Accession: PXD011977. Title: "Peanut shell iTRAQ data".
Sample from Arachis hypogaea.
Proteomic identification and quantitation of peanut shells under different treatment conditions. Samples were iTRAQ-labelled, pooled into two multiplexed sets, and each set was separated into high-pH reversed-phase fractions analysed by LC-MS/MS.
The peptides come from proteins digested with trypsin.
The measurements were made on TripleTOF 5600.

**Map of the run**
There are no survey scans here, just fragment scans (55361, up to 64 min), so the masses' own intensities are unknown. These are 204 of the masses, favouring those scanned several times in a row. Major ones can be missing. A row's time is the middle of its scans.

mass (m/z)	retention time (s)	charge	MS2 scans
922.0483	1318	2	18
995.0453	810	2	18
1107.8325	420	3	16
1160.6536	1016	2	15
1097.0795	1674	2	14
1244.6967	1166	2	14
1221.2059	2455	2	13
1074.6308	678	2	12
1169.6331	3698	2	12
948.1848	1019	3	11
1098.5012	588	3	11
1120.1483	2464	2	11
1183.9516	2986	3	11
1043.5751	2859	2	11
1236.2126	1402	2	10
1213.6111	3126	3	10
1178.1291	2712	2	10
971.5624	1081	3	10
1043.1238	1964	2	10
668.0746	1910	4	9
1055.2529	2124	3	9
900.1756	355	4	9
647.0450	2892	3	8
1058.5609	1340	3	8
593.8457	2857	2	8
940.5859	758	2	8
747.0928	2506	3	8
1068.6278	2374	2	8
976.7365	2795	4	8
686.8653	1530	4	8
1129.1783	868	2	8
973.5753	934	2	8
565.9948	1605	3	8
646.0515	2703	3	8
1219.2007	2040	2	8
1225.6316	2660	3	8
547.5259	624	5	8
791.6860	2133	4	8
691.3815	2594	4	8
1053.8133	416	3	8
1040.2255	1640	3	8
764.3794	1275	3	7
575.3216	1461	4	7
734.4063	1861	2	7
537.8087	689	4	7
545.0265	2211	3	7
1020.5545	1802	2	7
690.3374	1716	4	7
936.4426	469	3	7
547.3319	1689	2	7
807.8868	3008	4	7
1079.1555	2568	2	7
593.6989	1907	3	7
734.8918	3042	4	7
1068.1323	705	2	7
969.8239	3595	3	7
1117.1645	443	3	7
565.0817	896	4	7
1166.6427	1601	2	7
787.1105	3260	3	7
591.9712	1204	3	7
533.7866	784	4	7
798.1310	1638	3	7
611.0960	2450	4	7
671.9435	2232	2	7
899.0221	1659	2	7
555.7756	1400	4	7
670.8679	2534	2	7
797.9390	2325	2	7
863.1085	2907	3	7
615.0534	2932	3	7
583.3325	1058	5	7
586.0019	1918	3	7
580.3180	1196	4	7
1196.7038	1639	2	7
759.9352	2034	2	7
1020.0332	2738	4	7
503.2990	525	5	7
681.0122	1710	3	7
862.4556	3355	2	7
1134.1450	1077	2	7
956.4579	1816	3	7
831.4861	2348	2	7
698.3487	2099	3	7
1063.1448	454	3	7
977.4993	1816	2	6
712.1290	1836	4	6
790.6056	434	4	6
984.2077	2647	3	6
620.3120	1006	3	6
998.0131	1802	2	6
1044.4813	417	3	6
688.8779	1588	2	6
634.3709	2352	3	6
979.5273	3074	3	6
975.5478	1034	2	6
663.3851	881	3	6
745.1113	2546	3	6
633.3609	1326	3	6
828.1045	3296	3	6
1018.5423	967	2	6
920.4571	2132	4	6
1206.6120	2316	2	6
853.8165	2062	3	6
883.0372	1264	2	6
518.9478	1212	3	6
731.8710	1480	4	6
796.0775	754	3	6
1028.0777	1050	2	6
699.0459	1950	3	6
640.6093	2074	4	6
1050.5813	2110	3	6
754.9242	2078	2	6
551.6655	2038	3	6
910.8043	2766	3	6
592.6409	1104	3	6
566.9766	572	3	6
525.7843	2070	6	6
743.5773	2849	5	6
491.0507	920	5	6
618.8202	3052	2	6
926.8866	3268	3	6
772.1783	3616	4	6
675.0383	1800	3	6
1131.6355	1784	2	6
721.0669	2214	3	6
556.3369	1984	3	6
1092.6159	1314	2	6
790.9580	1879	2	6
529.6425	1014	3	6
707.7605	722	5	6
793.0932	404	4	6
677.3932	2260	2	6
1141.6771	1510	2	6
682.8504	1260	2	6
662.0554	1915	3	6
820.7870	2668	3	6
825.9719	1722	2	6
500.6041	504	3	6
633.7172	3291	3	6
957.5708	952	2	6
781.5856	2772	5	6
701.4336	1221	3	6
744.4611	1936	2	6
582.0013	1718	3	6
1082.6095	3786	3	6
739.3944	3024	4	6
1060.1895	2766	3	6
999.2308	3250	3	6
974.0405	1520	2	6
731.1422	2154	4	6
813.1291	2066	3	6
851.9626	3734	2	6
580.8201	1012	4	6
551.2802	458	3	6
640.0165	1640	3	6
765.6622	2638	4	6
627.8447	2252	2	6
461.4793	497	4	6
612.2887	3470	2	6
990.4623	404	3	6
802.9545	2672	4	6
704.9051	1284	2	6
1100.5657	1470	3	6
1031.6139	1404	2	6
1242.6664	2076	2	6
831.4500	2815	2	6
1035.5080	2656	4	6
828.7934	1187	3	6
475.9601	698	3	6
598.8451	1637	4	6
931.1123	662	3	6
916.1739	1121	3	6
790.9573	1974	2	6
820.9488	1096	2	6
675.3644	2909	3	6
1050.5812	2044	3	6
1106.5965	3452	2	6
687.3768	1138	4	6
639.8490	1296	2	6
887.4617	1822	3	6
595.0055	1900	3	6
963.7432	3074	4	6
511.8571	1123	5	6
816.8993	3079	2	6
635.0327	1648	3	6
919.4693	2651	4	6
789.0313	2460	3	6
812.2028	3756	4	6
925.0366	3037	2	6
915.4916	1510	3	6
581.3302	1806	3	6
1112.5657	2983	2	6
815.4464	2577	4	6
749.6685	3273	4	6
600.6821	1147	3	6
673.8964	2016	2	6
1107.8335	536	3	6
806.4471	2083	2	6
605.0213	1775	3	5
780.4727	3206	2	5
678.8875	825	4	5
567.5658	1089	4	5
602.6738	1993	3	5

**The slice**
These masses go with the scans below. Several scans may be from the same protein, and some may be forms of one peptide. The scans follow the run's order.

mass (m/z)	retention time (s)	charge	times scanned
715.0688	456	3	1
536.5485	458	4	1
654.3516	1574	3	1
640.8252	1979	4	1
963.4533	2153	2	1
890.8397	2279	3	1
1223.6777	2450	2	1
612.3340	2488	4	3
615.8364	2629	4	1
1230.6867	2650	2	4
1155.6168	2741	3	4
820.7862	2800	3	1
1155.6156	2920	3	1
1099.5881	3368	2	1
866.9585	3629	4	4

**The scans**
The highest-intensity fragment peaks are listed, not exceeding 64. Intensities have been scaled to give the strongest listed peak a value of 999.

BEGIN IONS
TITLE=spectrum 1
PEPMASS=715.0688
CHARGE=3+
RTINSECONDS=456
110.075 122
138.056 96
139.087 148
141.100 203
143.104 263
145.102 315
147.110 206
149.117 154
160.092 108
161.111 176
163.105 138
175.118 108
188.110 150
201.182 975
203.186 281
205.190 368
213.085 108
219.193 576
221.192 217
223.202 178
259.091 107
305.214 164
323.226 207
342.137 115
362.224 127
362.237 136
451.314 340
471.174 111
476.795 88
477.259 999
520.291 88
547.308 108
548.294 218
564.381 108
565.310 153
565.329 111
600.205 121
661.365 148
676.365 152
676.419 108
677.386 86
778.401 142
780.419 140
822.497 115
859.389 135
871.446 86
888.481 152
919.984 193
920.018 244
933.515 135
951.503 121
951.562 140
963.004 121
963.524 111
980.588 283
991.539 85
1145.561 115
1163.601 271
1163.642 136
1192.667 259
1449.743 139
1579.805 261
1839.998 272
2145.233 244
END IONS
Interpreted peaks: 451.314 = y(1) +K[iTRAQ8plex]; 822.497 = y(4) +EEL; 1163.601 = y(7) +PDE; 362.237 = b(1) +[iTRAQ8plex]-G; 477.259 = b(2) +D; 548.294 = b(3) +A; 980.588 = b(4) +K[iTRAQ8plex]; 1192.667 = b(6) +PD; 661.365 = b(7)²⁺ +E; 1579.805 = b(9) +EE; 676.419 = y(3)-NH3; 933.515 = y(5)-H2O; 520.291 = a(3); 305.214 = tag ion
Best candidate: [iTRAQ8plex]-GDAK[iTRAQ8plex]PDEEELK[iTRAQ8plex], probability 0.99
Protein: Bet v I/Major latex protein domain-containing protein (Ahy_B01g055598, A0A445AWT1)

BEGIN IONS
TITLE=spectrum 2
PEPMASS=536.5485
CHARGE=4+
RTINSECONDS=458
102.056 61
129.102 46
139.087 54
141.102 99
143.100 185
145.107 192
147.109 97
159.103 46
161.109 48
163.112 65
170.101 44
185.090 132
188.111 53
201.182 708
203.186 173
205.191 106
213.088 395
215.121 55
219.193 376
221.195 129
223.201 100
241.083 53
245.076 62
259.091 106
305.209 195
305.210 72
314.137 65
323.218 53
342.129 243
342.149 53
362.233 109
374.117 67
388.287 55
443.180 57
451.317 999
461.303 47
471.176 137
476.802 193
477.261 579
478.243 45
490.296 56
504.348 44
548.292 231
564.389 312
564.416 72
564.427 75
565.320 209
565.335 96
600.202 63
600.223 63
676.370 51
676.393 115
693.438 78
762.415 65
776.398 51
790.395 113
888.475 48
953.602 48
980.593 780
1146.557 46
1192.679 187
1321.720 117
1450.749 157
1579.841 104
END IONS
The same neutral mass as scan 1, in a different charge state and at about the same time. Recurring here: scan 1's b(1), b(2), b(3), b(4), b(6) and y(1).
Interpreted peaks: 451.317 = y(1) +K[iTRAQ8plex]; 693.438 = y(3) +EL; 362.233 = b(1) +[iTRAQ8plex]-G; 477.261 = b(2) +D; 548.292 = b(3) +A; 980.593 = b(4) +K[iTRAQ8plex]; 1192.679 = b(6) +PD; 1321.720 = b(7) +E; 1450.749 = b(8) +E; 790.395 = b(9)²⁺ +E; 342.129 = int. PDE; 374.117 = int. DEE; 102.056 = imm E; 305.210 = tag ion
Best candidate: [iTRAQ8plex]-GDAK[iTRAQ8plex]PDEEELK[iTRAQ8plex], probability 0.99
Protein: Bet v I/Major latex protein domain-containing protein (Ahy_B01g055598, A0A445AWT1)

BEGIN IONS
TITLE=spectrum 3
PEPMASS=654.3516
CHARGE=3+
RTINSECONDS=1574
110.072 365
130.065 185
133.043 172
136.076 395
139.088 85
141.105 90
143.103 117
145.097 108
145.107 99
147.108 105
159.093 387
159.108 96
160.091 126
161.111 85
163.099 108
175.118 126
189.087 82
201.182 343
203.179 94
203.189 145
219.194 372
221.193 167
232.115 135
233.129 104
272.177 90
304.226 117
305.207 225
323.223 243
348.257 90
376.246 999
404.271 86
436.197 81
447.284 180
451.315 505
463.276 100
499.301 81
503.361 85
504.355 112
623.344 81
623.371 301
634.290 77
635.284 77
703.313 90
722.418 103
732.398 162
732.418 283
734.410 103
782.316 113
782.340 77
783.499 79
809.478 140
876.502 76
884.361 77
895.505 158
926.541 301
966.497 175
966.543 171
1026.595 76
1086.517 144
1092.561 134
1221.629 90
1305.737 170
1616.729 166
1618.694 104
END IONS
Interpreted peaks: 451.315 = y(1) +K[iTRAQ8plex]; 623.371 = y(3) +GD; 809.478 = y(5) +SV; 376.246 = b(1) +[iTRAQ8plex]-A; 447.284 = b(2) +A; 732.418 = b(5) +LGD; 1221.629 = b(9)-H2O; 348.257 = a(1); 136.076 = imm Y; 159.093 = imm W
Best candidate: [iTRAQ8plex]-AALGDYAWSVGDK[iTRAQ8plex], probability 0.65
Protein: Agenet domain-containing protein (Ahy_A05g024579, A0A445D6S5), if the peptide is right

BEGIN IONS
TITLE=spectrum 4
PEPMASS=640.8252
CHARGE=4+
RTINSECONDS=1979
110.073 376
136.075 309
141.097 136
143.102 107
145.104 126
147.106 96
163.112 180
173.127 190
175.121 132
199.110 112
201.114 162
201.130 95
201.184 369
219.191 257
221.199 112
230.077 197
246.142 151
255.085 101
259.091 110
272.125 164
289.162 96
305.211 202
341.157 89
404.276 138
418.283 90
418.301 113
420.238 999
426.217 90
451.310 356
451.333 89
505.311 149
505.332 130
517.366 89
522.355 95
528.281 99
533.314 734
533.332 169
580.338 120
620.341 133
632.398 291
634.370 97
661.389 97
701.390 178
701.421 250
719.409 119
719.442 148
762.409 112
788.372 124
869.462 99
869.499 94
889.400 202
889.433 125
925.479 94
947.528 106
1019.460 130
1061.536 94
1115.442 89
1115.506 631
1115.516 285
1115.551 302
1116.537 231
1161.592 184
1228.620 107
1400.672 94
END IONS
Interpreted peaks: 175.121 = y(1) +R; 289.162 = y(2) +N; 426.217 = y(3) +H; 788.372 = y(6) +FNT; 889.433 = y(7) +T; 1115.516 = y(9) +PE; 1228.620 = y(10) +I; 1400.672 = y(12) +GD; 420.238 = b(1) +[iTRAQ8plex]-D; 533.332 = b(2) +L; 632.398 = b(3) +V; 947.528 = b(6) +SID; 701.421 = b(4)-H2O; 505.332 = a(2); 272.125 = int. VGD; 110.073 = imm H; 305.211 = tag ion
Best candidate: [iTRAQ8plex]-DLVSIDNVGDIPETFNTHNR, probability 0.99
Protein: Agenet domain-containing protein (Ahy_A05g024579, A0A445D6S5)

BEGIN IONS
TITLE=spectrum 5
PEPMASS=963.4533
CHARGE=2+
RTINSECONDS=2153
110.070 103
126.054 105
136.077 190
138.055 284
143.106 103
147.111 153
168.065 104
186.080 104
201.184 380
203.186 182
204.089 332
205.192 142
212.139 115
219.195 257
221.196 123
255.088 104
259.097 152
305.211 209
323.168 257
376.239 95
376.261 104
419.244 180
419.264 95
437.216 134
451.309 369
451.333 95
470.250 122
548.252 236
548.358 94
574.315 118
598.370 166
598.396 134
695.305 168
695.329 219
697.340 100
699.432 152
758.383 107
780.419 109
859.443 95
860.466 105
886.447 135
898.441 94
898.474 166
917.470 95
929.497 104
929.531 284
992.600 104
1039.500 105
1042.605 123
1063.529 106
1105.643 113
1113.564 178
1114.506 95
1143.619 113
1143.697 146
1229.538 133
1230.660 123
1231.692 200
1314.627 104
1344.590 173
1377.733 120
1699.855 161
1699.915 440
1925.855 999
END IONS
Interpreted peaks: 1229.538 = y(9); 1344.590 = y(10) +D; 419.264 = b(1) +[iTRAQ8plex]-N; 697.340 = b(3) +YD; 1039.500 = b(6) +DIN; 136.077 = imm Y; 305.211 = tag ion
Best candidate: [iTRAQ8plex]-NYDDINEYFWSR, probability 0.90
Protein: 1,3-beta-glucan synthase (Ahy_A03g015267, A0A445E0E1)

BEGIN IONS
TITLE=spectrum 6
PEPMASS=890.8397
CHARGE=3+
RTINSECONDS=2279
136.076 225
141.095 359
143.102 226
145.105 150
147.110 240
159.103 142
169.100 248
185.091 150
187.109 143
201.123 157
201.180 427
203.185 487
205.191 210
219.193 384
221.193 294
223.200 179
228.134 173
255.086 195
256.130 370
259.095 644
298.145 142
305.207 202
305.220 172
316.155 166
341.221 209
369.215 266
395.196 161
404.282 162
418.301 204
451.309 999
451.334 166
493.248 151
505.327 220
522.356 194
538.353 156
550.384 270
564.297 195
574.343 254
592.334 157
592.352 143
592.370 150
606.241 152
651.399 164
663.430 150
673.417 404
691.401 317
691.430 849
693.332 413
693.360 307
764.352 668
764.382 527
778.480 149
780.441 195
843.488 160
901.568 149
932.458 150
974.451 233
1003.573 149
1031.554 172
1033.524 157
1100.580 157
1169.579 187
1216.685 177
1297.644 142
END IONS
Interpreted peaks: 550.384 = y(2) +VK[iTRAQ8plex]; 505.327 = b(2) +[iTRAQ8plex]-SI; 592.352 = b(3) +S; 691.430 = b(4) +V; 901.568 = b(6) +PI; 1216.685 = b(9) +N[Deamidated]SI; 1031.554 = y(16)-NH3²⁺; 574.343 = b(3)-H2O; 673.417 = b(4)-H2O; 663.430 = a(4); 136.076 = imm Y
Best candidate: [iTRAQ8plex]-SISVPIN[Deamidated]SIISPSYEEVVK[iTRAQ8plex], probability 0.55 or [iTRAQ8plex]-SISVPINSIISPSYEEVVK[iTRAQ8plex] as its M+1 isotope, probability 0.15
Protein: J domain-containing protein (Ahy_A02g006731, A0A445EB96), if the peptide is right

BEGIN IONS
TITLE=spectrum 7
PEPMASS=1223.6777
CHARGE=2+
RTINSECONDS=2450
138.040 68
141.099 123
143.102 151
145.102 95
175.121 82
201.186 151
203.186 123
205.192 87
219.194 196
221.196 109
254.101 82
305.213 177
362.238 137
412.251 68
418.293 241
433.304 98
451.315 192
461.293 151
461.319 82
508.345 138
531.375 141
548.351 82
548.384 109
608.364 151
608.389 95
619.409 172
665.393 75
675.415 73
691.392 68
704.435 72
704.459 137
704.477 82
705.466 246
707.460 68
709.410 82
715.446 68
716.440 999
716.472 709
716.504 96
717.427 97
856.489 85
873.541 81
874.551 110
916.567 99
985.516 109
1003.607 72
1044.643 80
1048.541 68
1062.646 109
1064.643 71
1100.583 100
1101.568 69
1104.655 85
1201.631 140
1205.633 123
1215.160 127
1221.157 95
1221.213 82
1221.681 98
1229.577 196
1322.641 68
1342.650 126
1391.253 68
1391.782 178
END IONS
Interpreted peaks: 451.315 = y(1) +K[iTRAQ8plex]; 619.409 = y(3) +PA; 716.472 = y(4) +P; 916.567 = y(6) +TV; 1003.607 = y(7) +S; 1104.655 = y(8) +T; 362.238 = b(1) +[iTRAQ8plex]-G; 608.364 = b(3) +VF; 709.410 = b(4) +T; 856.489 = b(5) +F; 985.516 = b(6) +E; 1229.577 = b(8) +DE; 665.393 = y(10)-NH3²⁺; 433.304 = a(2); 1215.160 = parent-NH3²⁺; 305.213 = tag ion
Best candidate: [iTRAQ8plex]-GVFTFEDEITSTVPPAK[iTRAQ8plex], probability 0.99
Protein: a variant or close relative of Bet v I/Major latex protein domain-containing protein (Ahy_B01g055598, A0A445AWT1)

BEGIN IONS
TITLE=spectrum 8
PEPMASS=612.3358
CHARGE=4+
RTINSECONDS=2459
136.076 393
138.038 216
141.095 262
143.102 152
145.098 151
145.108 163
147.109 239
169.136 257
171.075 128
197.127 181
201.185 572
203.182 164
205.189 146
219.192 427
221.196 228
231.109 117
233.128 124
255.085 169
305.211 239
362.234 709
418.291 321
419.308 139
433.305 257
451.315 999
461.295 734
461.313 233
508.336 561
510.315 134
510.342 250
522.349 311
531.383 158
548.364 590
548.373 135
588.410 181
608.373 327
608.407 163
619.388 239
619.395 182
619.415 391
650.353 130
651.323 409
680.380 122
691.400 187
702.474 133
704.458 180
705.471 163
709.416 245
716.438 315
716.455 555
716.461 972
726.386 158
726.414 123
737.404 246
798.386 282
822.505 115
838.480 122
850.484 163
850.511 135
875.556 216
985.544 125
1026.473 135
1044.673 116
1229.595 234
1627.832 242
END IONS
The same neutral mass as scan 7, in a different charge state and at about the same time. The peaks in common include scan 7's b(1), b(3), b(4), b(8), y(1), y(3) and y(4).
Interpreted peaks: 451.315 = y(1) +K[iTRAQ8plex]; 522.349 = y(2) +A; 619.415 = y(3) +P; 716.461 = y(4) +P; 362.234 = b(1) +[iTRAQ8plex]-G; 461.295 = b(2) +V; 608.373 = b(3) +F; 709.416 = b(4) +T; 985.544 = b(6) +FE; 1229.595 = b(8) +DE; 691.400 = b(4)-H2O; 838.480 = b(5)-H2O; 433.305 = a(2); 305.211 = tag ion
Best candidate: [iTRAQ8plex]-GVFTFEDEITSTVPPAK[iTRAQ8plex], probability 0.99
Protein: a variant or close relative of Bet v I/Major latex protein domain-containing protein (Ahy_B01g055598, A0A445AWT1)

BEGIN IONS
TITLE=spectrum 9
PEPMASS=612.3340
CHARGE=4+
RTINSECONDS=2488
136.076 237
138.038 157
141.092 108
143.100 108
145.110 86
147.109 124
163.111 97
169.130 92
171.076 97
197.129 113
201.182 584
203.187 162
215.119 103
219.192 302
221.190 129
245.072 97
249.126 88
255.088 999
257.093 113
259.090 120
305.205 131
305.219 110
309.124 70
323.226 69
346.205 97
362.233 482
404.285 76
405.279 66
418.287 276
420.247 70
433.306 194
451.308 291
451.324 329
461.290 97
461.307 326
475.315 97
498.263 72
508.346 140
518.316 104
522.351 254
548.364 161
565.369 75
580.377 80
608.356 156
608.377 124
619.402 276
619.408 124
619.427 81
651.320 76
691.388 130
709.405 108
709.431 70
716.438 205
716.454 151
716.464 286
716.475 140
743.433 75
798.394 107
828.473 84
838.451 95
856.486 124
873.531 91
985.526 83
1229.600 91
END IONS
Same precursor as scan 8 and at about the same time. Shared peaks include scan 8's b(3), b(4), b(6), b(8), y(1), y(2), y(3) and y(4).
Interpreted peaks: 451.324 = y(1) +K[iTRAQ8plex]; 522.351 = y(2) +A; 619.408 = y(3) +P; 716.464 = y(4) +P; 362.233 = b(1) +[iTRAQ8plex]-G; 461.307 = b(2) +V; 608.377 = b(3) +F; 709.431 = b(4) +T; 856.486 = b(5) +F; 985.526 = b(6) +E; 1229.600 = b(8) +DE; 433.306 = a(2); 580.377 = a(3)
Best candidate: [iTRAQ8plex]-GVFTFEDEITSTVPPAK[iTRAQ8plex], probability 0.99
Protein: a variant or close relative of Bet v I/Major latex protein domain-containing protein (Ahy_B01g055598, A0A445AWT1)

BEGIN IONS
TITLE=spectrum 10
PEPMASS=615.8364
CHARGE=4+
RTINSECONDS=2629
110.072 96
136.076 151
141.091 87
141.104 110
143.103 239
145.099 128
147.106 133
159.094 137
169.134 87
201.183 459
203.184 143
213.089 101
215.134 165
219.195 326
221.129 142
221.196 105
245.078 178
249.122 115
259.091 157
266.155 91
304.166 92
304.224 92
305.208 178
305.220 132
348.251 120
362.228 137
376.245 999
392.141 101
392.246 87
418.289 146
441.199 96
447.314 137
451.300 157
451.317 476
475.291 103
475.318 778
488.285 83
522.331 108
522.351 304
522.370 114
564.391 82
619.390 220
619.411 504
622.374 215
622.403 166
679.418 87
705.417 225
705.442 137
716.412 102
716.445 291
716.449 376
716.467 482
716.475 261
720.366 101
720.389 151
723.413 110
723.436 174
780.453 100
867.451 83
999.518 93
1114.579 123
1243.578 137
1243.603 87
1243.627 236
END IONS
Interpreted peaks: 451.317 = y(1) +K[iTRAQ8plex]; 522.351 = y(2) +A; 619.411 = y(3) +P; 716.467 = y(4) +P; 376.245 = b(1) +[iTRAQ8plex]-A; 475.318 = b(2) +V; 723.436 = b(4) +FT; 1114.579 = b(7) +FED; 1243.603 = b(8) +E; 705.417 = b(4)-H2O; 348.251 = a(1)
Best candidate: [iTRAQ8plex]-AVFTFEDEITSTVPPAK[iTRAQ8plex], probability 0.99
Protein: Bet v I/Major latex protein domain-containing protein (Ahy_B01g055598, A0A445AWT1)

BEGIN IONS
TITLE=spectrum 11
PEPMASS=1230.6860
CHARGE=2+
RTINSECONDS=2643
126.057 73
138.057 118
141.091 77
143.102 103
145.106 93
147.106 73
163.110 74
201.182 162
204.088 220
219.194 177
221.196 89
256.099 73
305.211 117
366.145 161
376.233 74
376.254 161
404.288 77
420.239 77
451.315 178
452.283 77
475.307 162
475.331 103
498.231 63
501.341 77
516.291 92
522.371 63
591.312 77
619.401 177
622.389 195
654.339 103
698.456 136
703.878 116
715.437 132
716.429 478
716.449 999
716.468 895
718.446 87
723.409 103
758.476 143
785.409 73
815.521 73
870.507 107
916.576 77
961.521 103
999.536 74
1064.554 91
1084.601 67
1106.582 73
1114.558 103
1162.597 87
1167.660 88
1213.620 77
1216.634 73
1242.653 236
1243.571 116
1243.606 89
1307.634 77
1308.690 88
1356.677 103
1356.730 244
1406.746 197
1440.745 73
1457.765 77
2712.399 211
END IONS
Same neutral mass as scan 10, at another charge and at about the same time. Recurring here: that scan's b(1), b(2), b(7), b(8), y(1), y(3) and y(4).
Interpreted peaks: 451.315 = y(1) +K[iTRAQ8plex]; 619.401 = y(3) +PA; 716.468 = y(4) +P; 815.521 = y(5) +V; 916.576 = y(6) +T; 376.254 = b(1) +[iTRAQ8plex]-A; 475.307 = b(2) +V; 622.389 = b(3) +F; 870.507 = b(5) +TF; 999.536 = b(6) +E; 1114.558 = b(7) +D; 1243.606 = b(8) +E; 1356.677 = b(9) +I; 1457.765 = b(10) +T; 305.211 = tag ion
Best candidate: [iTRAQ8plex]-AVFTFEDEITSTVPPAK[iTRAQ8plex], probability 0.99
Protein: Bet v I/Major latex protein domain-containing protein (Ahy_B01g055598, A0A445AWT1)

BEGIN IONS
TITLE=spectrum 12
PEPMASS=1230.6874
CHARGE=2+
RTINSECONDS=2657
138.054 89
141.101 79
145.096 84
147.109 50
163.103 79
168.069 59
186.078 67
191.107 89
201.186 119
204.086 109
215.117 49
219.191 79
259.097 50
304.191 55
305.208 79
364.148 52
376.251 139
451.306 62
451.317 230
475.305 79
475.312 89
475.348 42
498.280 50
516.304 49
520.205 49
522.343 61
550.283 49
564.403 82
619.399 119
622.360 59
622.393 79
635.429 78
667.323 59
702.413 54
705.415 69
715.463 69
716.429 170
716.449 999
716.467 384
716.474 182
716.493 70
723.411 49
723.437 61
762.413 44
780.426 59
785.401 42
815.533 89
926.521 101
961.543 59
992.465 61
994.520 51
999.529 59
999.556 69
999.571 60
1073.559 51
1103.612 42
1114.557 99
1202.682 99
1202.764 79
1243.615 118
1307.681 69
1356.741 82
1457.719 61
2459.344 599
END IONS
Same precursor as scan 11 and at about the same time. Recurring here: scan 11's b(3), b(6), b(7), b(8), y(1), y(3), y(4) and y(5).
Interpreted peaks: 451.317 = y(1) +K[iTRAQ8plex]; 619.399 = y(3) +PA; 716.467 = y(4) +P; 815.533 = y(5) +V; 376.251 = b(1) +[iTRAQ8plex]-A; 475.312 = b(2) +V; 622.393 = b(3) +F; 723.437 = b(4) +T; 999.556 = b(6) +FE; 1114.557 = b(7) +D; 1243.615 = b(8) +E; 1457.719 = b(10) +IT; 705.415 = b(4)-H2O
Best candidate: [iTRAQ8plex]-AVFTFEDEITSTVPPAK[iTRAQ8plex], probability 0.99
Protein: Bet v I/Major latex protein domain-containing protein (Ahy_B01g055598, A0A445AWT1)

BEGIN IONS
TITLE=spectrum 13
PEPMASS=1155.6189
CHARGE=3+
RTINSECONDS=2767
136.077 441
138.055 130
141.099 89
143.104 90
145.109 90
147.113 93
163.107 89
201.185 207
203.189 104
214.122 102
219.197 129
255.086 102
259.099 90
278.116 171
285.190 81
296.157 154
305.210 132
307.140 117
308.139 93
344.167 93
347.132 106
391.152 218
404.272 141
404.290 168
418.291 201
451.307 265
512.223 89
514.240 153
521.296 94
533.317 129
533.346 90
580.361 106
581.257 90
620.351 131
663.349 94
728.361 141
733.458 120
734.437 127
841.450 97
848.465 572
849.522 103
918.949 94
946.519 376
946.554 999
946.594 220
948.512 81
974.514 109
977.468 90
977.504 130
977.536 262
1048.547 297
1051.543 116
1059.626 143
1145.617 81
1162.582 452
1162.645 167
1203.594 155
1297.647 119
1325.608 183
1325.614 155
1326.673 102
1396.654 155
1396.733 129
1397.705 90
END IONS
Interpreted peaks: 451.307 = y(1) +K[iTRAQ8plex]; 580.361 = y(2) +E; 946.554 = y(6); 1059.626 = y(7) +L; 404.272 = b(1) +[iTRAQ8plex]-V; 533.317 = b(2) +E; 620.351 = b(3) +S; 848.465 = b(5) +ID; 977.504 = b(6) +E; 1048.547 = b(7) +A; 1162.582 = b(8) +N; 734.437 = y(4)-H2O; 296.157 = int. PPT; 136.077 = imm Y; 305.210 = tag ion
Best candidate: [iTRAQ8plex]-VESIDEANYAYNYSVVGGVALPPTAEK[iTRAQ8plex], probability 0.90
Protein: Bet v I/Major latex protein domain-containing protein (Ahy_B01g055598, A0A445AWT1)

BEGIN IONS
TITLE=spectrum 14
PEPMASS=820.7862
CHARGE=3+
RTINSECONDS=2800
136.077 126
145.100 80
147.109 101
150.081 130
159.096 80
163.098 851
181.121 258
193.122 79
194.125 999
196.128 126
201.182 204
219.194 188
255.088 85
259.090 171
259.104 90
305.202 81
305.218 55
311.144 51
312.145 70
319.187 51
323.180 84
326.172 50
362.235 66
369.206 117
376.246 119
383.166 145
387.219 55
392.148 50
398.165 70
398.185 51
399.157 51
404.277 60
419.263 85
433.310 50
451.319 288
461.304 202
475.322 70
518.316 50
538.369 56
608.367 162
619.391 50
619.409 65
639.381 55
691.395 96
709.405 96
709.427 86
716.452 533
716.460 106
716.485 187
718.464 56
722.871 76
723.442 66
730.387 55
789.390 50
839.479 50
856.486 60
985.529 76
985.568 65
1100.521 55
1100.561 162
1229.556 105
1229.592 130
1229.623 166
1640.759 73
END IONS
Interpreted peaks: 451.319 = y(1) +K[iTRAQ8plex]; 619.409 = y(3) +PA; 716.460 = y(4) +P; 362.235 = b(1) +[iTRAQ8plex]-G; 461.304 = b(2) +V; 608.367 = b(3) +F; 709.427 = b(4) +T; 856.486 = b(5) +F; 985.529 = b(6) +E; 1100.561 = b(7) +D; 1229.592 = b(8) +E; 433.310 = a(2)
Best candidate: [iTRAQ8plex]-GVFTFEDEITSTLPPAK[iTRAQ8plex], probability 0.99
Protein: a variant or close relative of Bet v I/Major latex protein domain-containing protein (Ahy_B01g055598, A0A445AWT1)

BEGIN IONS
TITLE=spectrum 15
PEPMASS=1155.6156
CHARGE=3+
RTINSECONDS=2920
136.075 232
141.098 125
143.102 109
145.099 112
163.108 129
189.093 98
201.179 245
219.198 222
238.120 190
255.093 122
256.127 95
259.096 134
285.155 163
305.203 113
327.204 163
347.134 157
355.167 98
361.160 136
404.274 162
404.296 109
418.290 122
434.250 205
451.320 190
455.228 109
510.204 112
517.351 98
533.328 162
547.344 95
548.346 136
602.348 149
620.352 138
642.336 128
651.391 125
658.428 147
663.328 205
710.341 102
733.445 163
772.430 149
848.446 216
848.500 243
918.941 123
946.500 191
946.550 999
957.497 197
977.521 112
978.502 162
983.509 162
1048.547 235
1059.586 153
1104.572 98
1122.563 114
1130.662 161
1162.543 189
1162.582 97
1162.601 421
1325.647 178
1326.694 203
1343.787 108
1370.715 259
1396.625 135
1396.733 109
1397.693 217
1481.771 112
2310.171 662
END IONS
The same precursor as scan 13, but 3 min later. The peaks in common include scan 13's b(1), b(2), b(3), b(6), b(7), b(8) and y(6).
Interpreted peaks: 451.320 = y(1) +K[iTRAQ8plex]; 651.391 = y(3) +AE; 946.550 = y(6) +PPT; 1130.662 = y(8) +AL; 1343.787 = y(11) +GGV; 404.274 = b(1) +[iTRAQ8plex]-V; 533.328 = b(2) +E; 620.352 = b(3) +S; 733.445 = b(4) +I; 977.521 = b(6) +DE; 1048.547 = b(7) +A; 1162.582 = b(8) +N; 1325.647 = b(9) +Y; 602.348 = b(3)-H2O; 285.155 = int. GGVA; 136.075 = imm Y
Best candidate: [iTRAQ8plex]-VESIDEANYAYNYSVVGGVALPPTAEK[iTRAQ8plex], probability 0.99
Protein: Bet v I/Major latex protein domain-containing protein (Ahy_B01g055598, A0A445AWT1)

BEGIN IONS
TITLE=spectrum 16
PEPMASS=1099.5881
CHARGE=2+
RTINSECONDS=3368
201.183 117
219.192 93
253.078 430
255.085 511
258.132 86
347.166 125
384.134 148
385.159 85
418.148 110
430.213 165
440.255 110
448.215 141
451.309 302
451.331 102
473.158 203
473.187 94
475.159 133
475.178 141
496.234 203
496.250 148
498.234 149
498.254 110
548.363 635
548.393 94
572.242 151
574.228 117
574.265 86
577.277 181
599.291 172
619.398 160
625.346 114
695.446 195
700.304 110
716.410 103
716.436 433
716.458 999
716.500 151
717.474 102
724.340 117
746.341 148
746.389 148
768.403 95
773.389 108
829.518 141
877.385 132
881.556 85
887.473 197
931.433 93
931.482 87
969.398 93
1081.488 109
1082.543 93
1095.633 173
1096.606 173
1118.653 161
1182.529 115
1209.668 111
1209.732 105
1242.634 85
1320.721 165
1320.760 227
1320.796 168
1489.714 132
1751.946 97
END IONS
Interpreted peaks: 619.398 = y(3) +PAK[iTRAQ8plex]; 716.458 = y(4) +P; 1118.653 = y(8); 1751.946 = y(13)
Best candidate: [Acetyl]-GVFTFEDEITSTLPPAK[iTRAQ8plex], probability 0.90
Protein: a variant or close relative of Bet v I/Major latex protein domain-containing protein (Ahy_B01g055598, A0A445AWT1)

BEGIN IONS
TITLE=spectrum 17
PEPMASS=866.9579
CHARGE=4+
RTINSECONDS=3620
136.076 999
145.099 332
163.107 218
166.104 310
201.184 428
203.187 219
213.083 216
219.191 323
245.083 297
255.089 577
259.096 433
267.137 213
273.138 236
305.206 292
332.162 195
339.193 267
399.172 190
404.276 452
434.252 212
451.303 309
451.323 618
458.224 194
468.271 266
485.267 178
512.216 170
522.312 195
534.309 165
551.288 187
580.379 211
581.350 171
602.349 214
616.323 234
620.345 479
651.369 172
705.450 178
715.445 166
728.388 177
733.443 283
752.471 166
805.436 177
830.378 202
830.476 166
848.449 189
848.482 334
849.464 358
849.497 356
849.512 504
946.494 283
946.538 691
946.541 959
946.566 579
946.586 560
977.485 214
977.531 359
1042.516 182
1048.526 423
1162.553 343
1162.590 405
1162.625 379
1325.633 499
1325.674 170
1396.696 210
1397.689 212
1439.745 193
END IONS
The same neutral mass as scan 15, in a different charge state, but 12 min later. The peaks in common include scan 15's b(1), b(3), b(4), b(7), b(8), b(9), y(1) and y(6).
Interpreted peaks: 451.323 = y(1) +K[iTRAQ8plex]; 849.497 = y(5); 946.541 = y(6) +P; 404.276 = b(1) +[iTRAQ8plex]-V; 620.345 = b(3) +ES; 733.443 = b(4) +I; 848.482 = b(5) +D; 1048.526 = b(7) +EA; 1162.590 = b(8) +N; 1325.633 = b(9) +Y; 1396.696 = b(10) +A; 602.349 = b(3)-H2O; 512.216 = int. NYAY; 136.076 = imm Y; 1397.689 = b(10) M+1
Best candidate: [iTRAQ8plex]-VESIDEANYAYNYSVVGGVALPPTAEK[iTRAQ8plex], probability 0.90
Protein: Bet v I/Major latex protein domain-containing protein (Ahy_B01g055598, A0A445AWT1)

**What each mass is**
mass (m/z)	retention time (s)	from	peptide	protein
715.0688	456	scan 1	[iTRAQ8plex]-GDAK[iTRAQ8plex]PDEEELK[iTRAQ8plex]	Bet v I/Major latex protein domain-containing protein (A0A445AWT1)
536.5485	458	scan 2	[iTRAQ8plex]-GDAK[iTRAQ8plex]PDEEELK[iTRAQ8plex]	Bet v I/Major latex protein domain-containing protein (A0A445AWT1)
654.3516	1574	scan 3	[iTRAQ8plex]-AALGDYAWSVGDK[iTRAQ8plex] (uncertain)	Agenet domain-containing protein (A0A445D6S5), if the peptide is right
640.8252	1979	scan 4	[iTRAQ8plex]-DLVSIDNVGDIPETFNTHNR	Agenet domain-containing protein (A0A445D6S5)
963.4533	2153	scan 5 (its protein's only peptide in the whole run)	[iTRAQ8plex]-NYDDINEYFWSR	1,3-beta-glucan synthase (A0A445E0E1) (rests on one peptide)
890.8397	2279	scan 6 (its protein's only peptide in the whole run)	[iTRAQ8plex]-SISVPIN[Deamidated]SIISPSYEEVVK[iTRAQ8plex] (uncertain)	J domain-containing protein (A0A445EB96), if the peptide is right (rests on one peptide)
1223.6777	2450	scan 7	[iTRAQ8plex]-GVFTFEDEITSTVPPAK[iTRAQ8plex]	a variant or close relative of Bet v I/Major latex protein domain-containing protein (A0A445AWT1)
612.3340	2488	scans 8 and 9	[iTRAQ8plex]-GVFTFEDEITSTVPPAK[iTRAQ8plex]	a variant or close relative of Bet v I/Major latex protein domain-containing protein (A0A445AWT1)
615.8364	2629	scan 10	[iTRAQ8plex]-AVFTFEDEITSTVPPAK[iTRAQ8plex]	Bet v I/Major latex protein domain-containing protein (A0A445AWT1)
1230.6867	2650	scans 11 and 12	[iTRAQ8plex]-AVFTFEDEITSTVPPAK[iTRAQ8plex]	Bet v I/Major latex protein domain-containing protein (A0A445AWT1)
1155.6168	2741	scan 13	[iTRAQ8plex]-VESIDEANYAYNYSVVGGVALPPTAEK[iTRAQ8plex]	Bet v I/Major latex protein domain-containing protein (A0A445AWT1)
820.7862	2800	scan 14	[iTRAQ8plex]-GVFTFEDEITSTLPPAK[iTRAQ8plex]	a variant or close relative of Bet v I/Major latex protein domain-containing protein (A0A445AWT1)
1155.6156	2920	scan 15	[iTRAQ8plex]-VESIDEANYAYNYSVVGGVALPPTAEK[iTRAQ8plex]	Bet v I/Major latex protein domain-containing protein (A0A445AWT1)
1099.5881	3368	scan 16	[Acetyl]-GVFTFEDEITSTLPPAK[iTRAQ8plex]	a variant or close relative of Bet v I/Major latex protein domain-containing protein (A0A445AWT1)
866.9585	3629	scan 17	[iTRAQ8plex]-VESIDEANYAYNYSVVGGVALPPTAEK[iTRAQ8plex]	Bet v I/Major latex protein domain-containing protein (A0A445AWT1)

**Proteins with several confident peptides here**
- Scans 1, 2, 7, 8, 9, 10, 11, 12, 13, 14, 15, 16 and 17: 5 peptides of Bet v I/Major latex protein domain-containing protein (Ahy_B01g055598, A0A445AWT1) or of its close relatives.